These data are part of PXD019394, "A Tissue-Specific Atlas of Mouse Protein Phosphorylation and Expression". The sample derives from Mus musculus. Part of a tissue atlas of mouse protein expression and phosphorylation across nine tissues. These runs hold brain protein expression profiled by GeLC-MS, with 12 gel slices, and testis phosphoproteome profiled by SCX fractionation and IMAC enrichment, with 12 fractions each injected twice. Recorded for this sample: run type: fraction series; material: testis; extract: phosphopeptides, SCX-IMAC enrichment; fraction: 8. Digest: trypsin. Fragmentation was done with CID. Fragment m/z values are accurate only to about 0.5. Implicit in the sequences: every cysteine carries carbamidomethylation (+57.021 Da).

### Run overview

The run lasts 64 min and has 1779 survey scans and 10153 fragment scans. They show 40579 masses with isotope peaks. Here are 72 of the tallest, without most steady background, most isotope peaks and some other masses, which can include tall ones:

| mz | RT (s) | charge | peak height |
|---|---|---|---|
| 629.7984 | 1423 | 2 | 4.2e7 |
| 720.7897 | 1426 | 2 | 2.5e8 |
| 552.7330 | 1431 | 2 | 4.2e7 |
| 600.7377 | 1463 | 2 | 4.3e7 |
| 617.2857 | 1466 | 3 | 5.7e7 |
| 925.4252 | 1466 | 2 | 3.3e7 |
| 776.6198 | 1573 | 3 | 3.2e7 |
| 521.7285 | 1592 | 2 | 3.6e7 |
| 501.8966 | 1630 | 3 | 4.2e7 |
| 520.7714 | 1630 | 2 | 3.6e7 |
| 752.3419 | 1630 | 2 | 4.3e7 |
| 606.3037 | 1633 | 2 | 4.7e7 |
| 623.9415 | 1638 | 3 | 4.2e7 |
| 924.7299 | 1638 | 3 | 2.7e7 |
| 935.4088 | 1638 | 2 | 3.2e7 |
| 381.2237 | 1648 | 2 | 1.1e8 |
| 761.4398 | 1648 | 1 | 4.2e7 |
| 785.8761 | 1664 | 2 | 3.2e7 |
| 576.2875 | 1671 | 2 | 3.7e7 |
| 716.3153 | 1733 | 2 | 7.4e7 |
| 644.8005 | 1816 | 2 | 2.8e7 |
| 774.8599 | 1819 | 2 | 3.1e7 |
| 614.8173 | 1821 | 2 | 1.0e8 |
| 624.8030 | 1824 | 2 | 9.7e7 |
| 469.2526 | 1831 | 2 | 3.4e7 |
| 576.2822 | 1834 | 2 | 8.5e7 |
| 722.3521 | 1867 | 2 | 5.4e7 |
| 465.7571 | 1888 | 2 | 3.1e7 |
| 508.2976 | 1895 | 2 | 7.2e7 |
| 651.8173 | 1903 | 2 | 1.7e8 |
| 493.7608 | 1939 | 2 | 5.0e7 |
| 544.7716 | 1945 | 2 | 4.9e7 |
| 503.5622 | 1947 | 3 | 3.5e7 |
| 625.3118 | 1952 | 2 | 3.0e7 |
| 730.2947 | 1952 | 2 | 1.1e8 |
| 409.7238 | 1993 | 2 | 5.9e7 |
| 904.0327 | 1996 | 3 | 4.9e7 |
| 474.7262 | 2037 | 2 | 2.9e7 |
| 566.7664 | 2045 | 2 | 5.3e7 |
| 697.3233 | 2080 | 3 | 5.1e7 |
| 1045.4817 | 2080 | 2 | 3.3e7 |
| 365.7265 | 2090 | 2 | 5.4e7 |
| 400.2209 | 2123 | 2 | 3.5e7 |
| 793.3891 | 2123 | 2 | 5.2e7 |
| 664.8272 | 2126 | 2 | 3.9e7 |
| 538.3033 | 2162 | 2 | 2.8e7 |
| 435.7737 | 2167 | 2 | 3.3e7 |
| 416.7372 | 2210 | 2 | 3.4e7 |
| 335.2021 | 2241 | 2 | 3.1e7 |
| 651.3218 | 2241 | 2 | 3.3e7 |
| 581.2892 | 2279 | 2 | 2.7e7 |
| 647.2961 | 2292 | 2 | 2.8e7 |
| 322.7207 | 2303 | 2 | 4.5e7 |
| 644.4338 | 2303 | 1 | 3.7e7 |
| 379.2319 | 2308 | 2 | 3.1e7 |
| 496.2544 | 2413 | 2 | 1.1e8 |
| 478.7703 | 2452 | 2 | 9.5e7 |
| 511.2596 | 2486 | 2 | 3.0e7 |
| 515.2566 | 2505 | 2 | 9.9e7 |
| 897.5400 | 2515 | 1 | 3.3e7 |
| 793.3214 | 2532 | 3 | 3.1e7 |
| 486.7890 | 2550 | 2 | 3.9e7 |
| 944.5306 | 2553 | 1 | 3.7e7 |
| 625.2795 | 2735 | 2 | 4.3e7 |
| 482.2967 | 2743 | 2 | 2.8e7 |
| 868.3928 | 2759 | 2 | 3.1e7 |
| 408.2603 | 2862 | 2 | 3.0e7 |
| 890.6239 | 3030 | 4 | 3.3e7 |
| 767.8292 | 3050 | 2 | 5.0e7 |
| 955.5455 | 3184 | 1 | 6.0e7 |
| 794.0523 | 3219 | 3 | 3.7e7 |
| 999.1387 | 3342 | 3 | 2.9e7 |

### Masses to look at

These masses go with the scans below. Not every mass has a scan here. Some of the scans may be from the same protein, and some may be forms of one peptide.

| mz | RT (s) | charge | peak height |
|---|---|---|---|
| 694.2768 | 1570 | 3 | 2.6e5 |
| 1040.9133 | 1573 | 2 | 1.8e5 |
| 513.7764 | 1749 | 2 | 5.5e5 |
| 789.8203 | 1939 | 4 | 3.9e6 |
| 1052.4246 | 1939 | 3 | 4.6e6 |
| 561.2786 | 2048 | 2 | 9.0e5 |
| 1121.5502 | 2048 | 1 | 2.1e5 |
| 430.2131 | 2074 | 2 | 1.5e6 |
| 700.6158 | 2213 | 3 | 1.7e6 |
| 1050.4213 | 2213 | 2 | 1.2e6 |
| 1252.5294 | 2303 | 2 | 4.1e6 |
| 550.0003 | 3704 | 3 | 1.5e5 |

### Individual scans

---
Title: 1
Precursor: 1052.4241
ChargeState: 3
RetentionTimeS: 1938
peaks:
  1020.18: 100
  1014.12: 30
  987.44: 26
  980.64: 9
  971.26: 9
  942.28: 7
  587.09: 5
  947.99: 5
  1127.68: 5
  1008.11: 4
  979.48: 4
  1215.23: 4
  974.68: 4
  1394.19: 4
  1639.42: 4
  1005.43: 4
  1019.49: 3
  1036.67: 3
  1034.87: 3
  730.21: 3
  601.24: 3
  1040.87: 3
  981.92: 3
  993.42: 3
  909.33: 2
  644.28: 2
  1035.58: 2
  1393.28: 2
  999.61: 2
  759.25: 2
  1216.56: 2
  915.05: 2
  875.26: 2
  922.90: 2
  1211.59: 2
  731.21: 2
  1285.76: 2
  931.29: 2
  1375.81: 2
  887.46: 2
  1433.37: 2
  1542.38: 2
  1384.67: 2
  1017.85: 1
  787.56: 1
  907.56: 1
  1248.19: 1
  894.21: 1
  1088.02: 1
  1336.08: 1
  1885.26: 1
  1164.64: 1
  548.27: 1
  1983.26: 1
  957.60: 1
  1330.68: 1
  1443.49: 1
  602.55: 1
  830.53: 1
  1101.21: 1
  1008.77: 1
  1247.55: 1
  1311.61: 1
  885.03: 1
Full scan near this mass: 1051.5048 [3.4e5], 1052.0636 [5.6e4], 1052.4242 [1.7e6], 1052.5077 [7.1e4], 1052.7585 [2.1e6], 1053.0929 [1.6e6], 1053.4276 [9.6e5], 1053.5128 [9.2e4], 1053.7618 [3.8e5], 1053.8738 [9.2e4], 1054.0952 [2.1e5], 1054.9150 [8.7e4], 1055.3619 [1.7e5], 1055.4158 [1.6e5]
Candidate: TDDS(+79.97)QEKTDDS(+79.97)QETQDSQKVELSEPR
Confidence: long shot
Close rivals: T(+79.97)DDSQEKTDDS(+79.97)QETQDSQKVELSEPR - long shot; TDDSQEKT(+79.97)DDS(+79.97)QETQDSQKVELSEPR - long shot
Localization is not certain.
Protein: DNA replication licensing factor MCM3 (Mcm3, P25206)
Peak annotations, assuming the first: y5 601.24, y11²⁺ 644.28, y6 730.21, y6+i 731.21, y23³⁺ 942.28, y24-H3PO4³⁺ 947.99, y16²⁺ 971.26, y17-H3PO4²⁺ 979.48, y24³⁺ 980.64, y17-H2O²⁺ 1019.49, p-H3PO4³⁺ 1020.18, b17²⁺ 1035.58, b10 1215.23, b24-H3PO4²⁺ 1393.28, b13 1639.42

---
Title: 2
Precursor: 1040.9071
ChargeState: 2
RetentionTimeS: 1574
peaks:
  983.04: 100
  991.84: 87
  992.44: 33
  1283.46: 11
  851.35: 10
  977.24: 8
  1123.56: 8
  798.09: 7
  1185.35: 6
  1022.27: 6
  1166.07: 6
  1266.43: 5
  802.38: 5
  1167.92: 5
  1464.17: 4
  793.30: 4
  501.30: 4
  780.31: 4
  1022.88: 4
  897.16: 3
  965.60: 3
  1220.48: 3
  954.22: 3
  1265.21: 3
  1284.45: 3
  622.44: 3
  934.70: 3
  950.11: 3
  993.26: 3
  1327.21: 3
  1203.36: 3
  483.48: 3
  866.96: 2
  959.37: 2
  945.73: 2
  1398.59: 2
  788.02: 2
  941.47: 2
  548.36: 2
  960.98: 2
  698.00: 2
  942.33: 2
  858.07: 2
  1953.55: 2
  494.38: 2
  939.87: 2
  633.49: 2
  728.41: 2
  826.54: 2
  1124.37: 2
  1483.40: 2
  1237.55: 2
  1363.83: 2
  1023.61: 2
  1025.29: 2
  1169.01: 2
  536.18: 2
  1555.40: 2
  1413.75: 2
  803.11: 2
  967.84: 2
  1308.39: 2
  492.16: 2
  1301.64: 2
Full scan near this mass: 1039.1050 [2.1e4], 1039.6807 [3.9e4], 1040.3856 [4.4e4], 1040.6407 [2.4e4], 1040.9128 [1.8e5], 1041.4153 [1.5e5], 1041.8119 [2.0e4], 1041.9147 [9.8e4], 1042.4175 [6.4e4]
Candidate: SYESSEDCPEAASS(+79.97)PTRK
Confidence: very likely
Close rivals: SYESSEDCPEAAS(+79.97)SPTRK - long shot
Localization is not certain.
Protein: RNA demethylase ALKBH5 (Alkbh5, Q3TSG4)
Peak annotations, assuming the first: y4 501.30, b5-H2O 536.18, y7-H3PO4 728.41, b7-H2O 780.31, b7 798.09, y15-H3PO4²⁺ 802.38, y15²⁺ 851.35, y16-H3PO4²⁺ 866.96, y8 897.16, p-H3PO4²⁺ 991.84, y10 1123.56, y10+i 1124.37, y11-H3PO4 1185.35, y11-NH3 1266.43, y11 1283.46, y11+i 1284.45, b12-H2O 1308.39, y12 1398.59

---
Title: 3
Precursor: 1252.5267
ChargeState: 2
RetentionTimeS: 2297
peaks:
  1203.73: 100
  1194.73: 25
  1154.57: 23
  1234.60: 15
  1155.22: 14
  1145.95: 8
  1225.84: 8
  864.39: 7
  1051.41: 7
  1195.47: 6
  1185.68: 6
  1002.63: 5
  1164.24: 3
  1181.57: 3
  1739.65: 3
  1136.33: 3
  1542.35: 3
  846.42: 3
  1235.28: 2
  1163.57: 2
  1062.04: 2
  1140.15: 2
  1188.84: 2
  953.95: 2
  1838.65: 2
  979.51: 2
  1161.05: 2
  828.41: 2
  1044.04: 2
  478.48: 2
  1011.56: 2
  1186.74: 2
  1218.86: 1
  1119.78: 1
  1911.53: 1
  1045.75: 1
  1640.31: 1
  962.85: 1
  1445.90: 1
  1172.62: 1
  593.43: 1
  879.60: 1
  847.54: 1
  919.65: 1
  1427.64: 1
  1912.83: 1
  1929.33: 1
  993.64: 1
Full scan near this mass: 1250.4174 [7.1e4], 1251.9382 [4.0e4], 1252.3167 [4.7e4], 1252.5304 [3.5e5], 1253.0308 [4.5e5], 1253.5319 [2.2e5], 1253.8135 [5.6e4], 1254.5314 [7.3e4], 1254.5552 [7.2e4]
Candidate: LS(+79.97)TTPS(+79.97)PTNSLHEDGVDDFRR
Confidence: long shot
Close rivals: LSTTPS(+79.97)PT(+79.97)NSLHEDGVDDFRR - long shot; LSTTPS(+79.97)PTNS(+79.97)LHEDGVDDFRR - long shot; LST(+79.97)TPS(+79.97)PTNSLHEDGVDDFRR - long shot
Localization is not certain.
Protein: TOX high mobility group box family member 4 (Tox4, Q8BU11), if the peptide is right
Peak annotations, assuming the first: y7-H2O 846.42, y7 864.39, y17-H2O²⁺ 1002.63, y18²⁺ 1062.04, p-H3PO4²⁺ 1203.73, y15-H2O 1739.65

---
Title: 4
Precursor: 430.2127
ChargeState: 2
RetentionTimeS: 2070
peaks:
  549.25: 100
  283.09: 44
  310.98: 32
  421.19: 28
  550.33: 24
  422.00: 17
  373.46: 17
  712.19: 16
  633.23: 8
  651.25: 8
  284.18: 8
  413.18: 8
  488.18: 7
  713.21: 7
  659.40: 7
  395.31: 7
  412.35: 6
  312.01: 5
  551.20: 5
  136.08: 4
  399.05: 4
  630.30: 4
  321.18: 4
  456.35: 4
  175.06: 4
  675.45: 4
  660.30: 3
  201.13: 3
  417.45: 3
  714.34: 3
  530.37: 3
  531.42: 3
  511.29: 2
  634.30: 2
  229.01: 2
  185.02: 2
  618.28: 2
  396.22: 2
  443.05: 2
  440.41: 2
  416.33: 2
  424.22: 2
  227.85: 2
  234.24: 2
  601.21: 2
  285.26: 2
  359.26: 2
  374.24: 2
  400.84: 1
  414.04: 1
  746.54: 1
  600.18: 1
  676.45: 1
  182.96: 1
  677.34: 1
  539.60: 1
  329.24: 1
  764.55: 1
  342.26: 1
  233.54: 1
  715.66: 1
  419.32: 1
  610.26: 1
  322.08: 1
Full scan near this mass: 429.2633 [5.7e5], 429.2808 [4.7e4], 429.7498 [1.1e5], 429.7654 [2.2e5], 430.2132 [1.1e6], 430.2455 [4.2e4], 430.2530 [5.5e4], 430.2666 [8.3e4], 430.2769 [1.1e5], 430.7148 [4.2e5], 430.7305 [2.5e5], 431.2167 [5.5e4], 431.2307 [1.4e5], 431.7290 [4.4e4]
Candidate: FYDLSSK
Confidence: toss-up
Protein: 26S proteasome non-ATPase regulatory subunit 13 (Psmd13, Q9WVJ2), if the peptide is right
Peak annotations: imm. Y 136.08, a2 283.09, b2 310.98, y3 321.18, p-H2O²⁺ 421.19, y5 549.25, y5+i 550.33, y6 712.19

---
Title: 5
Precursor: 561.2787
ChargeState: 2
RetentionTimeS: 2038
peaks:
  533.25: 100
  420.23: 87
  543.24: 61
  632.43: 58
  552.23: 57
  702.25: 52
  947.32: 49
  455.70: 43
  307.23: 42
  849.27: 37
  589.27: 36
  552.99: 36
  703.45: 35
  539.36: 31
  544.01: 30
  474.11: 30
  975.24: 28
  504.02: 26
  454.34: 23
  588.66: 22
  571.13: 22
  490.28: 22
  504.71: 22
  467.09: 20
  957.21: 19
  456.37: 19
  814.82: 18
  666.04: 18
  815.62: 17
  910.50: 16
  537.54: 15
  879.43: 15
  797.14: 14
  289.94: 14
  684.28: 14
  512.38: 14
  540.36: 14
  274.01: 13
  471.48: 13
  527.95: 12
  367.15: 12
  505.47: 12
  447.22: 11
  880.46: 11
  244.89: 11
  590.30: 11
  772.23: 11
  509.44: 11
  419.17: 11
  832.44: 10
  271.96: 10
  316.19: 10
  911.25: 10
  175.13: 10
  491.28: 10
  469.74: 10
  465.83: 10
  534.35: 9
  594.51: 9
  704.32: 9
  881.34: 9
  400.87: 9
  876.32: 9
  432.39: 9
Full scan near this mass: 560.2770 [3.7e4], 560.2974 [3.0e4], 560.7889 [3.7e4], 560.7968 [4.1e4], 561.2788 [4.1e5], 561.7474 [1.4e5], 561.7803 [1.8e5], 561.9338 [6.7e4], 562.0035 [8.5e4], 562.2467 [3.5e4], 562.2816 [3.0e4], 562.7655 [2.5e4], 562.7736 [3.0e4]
Candidate: SSDEAVILCK
Confidence: near certain
Protein: 26S proteasome non-ATPase regulatory subunit 13 (Psmd13, Q9WVJ2)
Peak annotations: b2 175.13, b3-H2O 271.96, y2 307.23, b4 419.17, y3 420.23, b5 490.28, y4 533.25, y4+i 534.35, p-H2O²⁺ 552.23, b6 589.27, b6+i 590.30, y5 632.43, b7-H2O 684.28, b7 702.25, y6 703.45, y6+i 704.32, y7 832.44, y8 947.32

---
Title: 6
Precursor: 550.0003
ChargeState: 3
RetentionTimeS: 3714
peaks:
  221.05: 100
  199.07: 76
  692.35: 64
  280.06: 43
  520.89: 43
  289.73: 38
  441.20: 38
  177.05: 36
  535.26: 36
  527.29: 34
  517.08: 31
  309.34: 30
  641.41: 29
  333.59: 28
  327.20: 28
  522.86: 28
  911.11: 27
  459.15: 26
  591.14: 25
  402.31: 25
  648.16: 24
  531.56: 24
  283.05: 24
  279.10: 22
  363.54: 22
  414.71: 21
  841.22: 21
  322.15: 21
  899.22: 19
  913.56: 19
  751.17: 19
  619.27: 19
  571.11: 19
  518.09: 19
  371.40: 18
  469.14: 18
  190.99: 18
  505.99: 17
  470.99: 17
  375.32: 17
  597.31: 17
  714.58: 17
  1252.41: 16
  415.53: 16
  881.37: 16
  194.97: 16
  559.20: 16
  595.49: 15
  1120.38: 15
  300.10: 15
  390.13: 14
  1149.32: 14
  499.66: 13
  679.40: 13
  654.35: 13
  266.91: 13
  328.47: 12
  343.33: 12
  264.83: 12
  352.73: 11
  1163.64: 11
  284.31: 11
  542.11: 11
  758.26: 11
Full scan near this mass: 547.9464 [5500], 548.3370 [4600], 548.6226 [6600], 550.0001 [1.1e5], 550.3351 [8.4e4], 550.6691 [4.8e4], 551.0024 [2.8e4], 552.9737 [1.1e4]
Candidate: unassigned

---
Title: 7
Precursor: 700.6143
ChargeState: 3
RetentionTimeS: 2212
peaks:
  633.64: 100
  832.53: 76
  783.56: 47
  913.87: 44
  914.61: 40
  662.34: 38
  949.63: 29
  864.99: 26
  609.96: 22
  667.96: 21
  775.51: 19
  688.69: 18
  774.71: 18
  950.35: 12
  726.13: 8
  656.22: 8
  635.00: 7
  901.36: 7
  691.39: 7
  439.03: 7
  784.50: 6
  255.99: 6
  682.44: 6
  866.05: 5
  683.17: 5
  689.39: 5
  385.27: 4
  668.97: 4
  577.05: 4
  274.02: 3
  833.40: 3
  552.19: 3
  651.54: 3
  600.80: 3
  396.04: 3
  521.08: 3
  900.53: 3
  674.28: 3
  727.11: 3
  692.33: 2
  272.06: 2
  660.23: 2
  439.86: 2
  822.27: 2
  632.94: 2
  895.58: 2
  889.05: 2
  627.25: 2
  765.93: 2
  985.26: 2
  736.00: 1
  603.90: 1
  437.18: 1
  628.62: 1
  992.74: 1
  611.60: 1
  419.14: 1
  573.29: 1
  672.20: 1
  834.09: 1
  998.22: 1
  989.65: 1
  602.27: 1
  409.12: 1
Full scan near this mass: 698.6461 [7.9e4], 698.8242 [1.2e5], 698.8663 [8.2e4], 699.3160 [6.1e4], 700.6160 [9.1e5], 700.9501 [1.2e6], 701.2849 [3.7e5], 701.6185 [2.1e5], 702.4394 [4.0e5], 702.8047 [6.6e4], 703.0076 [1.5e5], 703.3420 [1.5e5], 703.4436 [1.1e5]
Candidate: DSAYDS(+79.97)DPEYSSFQRPR
Confidence: near certain
Protein: Spermatogenesis-associated protein 6 (Spata6, Q3U6K5)
Peak annotations: b3-H2O 255.99, y2 272.06, b3 274.02, b5 552.19, y14³⁺ 609.96, y10²⁺ or y15³⁺ 633.64, y16³⁺ 662.34, p-H3PO4³⁺ 667.96, y12-H3PO4²⁺ 726.13, y12²⁺ 774.71, y13-H3PO4²⁺ 783.56, y13²⁺ 832.53, y14-H3PO4²⁺ 864.99, y15-H3PO4²⁺ 900.53, y14²⁺ 913.87, y15²⁺ 949.63

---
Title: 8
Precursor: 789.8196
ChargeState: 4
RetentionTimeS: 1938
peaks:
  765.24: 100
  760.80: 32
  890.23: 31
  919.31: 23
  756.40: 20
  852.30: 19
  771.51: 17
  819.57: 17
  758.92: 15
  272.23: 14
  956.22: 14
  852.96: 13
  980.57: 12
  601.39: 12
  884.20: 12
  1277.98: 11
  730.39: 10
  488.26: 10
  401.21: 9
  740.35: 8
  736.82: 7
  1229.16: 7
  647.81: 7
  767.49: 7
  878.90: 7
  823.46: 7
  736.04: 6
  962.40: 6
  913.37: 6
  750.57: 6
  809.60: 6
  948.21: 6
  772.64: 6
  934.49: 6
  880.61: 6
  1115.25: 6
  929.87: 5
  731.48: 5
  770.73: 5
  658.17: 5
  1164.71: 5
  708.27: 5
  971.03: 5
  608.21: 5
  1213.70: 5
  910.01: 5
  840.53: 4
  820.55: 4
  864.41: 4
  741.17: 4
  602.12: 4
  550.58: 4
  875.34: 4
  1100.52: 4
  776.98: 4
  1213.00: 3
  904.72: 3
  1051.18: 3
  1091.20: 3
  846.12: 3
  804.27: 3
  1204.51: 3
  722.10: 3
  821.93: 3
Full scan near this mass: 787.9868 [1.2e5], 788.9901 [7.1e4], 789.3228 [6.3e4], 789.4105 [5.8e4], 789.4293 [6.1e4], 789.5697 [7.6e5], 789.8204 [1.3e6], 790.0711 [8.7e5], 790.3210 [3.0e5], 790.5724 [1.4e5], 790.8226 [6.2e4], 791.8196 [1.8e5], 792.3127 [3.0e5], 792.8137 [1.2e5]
Candidate: TDDS(+79.97)QEKTDDS(+79.97)QETQDSQKVELSEPR as its M+1 isotope
Confidence: toss-up
Close rivals: TDDSQEKT(+79.97)DDS(+79.97)QETQDSQKVELSEPR as its M+1 isotope - long shot; T(+79.97)DDSQEKTDDS(+79.97)QETQDSQKVELSEPR as its M+1 isotope - long shot
Localization is not certain.
Protein: DNA replication licensing factor MCM3 (Mcm3, P25206)
Peak annotations, assuming the first: y2 272.23, y3 401.21, y4 488.26, y5 601.39, b10²⁺ 608.21, b6-H3PO4 658.17, y6 730.39, y6+i 731.48, y13²⁺ 758.92, p-H3PO4⁴⁺ 765.24, b13-H3PO4²⁺ 771.51, b14-H3PO4²⁺ 821.93, y14²⁺ 823.46, b21³⁺ 852.30, b7 or b22-H2O³⁺ 884.20, b22³⁺ 890.23, b23³⁺ 919.31, y16²⁺ 971.03, y24³⁺ 980.57, b18-H3PO4²⁺ 1051.18, b20-H3PO4²⁺ 1164.71, b20-H2O²⁺ 1204.51, b20²⁺ 1213.70, b21-H3PO4²⁺ 1229.16, b21²⁺ 1277.98

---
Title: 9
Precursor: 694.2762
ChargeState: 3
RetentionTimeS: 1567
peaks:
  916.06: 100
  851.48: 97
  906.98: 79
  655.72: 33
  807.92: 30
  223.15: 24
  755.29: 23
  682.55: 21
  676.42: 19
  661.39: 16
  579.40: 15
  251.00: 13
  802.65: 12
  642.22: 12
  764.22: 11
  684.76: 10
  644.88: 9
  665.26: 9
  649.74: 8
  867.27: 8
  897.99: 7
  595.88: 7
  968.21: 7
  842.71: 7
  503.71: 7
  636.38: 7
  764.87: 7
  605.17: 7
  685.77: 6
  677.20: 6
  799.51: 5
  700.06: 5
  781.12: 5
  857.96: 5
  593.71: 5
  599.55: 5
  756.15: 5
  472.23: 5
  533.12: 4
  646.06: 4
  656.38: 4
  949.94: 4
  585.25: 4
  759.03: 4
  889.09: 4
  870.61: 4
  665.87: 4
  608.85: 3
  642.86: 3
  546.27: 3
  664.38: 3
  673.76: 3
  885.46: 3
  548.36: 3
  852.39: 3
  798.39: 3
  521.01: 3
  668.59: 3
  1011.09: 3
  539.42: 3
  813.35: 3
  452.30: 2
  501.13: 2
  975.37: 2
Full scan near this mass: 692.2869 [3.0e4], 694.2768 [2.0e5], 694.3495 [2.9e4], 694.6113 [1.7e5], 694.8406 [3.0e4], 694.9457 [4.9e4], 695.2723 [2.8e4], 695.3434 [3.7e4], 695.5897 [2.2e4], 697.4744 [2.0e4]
Candidate: SYESSEDCPEAASS(+79.97)PTRK
Confidence: very likely
Close rivals: SYESSEDCPEAAS(+79.97)SPTRK - long shot
Localization is not certain.
Protein: RNA demethylase ALKBH5 (Alkbh5, Q3TSG4)
Peak annotations, assuming the first: a2 223.15, b2 251.00, y11²⁺ 642.22, b6-H2O 665.26, y6 755.29, y6+i 756.15, y14-H3PO4²⁺ 759.03, y13²⁺ 764.22, b7 798.39, y15-H3PO4²⁺ 802.65, y14²⁺ 807.92, y15²⁺ 851.48, y16-H3PO4²⁺ 867.27, y16-H2O²⁺ 906.98, y16²⁺ 916.06

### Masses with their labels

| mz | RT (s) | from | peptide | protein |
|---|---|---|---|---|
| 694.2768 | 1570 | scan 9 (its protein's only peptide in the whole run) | SYESSEDCPEAASS(+79.97)PTRK (site uncertain) | Alkbh5 (rests on one peptide) |
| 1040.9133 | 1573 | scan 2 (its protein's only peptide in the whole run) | SYESSEDCPEAASS(+79.97)PTRK (site uncertain) | Alkbh5 (rests on one peptide) |
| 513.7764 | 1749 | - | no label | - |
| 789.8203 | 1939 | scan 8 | TDDS(+79.97)QEKTDDS(+79.97)QETQDSQKVELSEPR as its M+1 isotope (site uncertain) | Mcm3 |
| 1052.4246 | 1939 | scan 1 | TDDS(+79.97)QEKTDDS(+79.97)QETQDSQKVELSEPR (site uncertain) | Mcm3 |
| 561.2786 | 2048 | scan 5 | SSDEAVILCK | Psmd13 |
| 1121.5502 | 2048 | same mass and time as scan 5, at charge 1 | SSDEAVILCK | Psmd13 |
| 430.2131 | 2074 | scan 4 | FYDLSSK (uncertain) | Psmd13, if the peptide is right |
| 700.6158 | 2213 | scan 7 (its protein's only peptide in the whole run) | DSAYDS(+79.97)DPEYSSFQRPR | Spata6 (rests on one peptide) |
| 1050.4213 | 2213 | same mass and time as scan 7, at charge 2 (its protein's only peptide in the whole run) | DSAYDS(+79.97)DPEYSSFQRPR | Spata6 (rests on one peptide) |
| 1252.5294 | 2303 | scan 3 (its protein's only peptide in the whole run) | LS(+79.97)TTPS(+79.97)PTNSLHEDGVDDFRR (only a guess) | Tox4, if the peptide is right (rests on one peptide) |
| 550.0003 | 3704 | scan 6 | no label | - |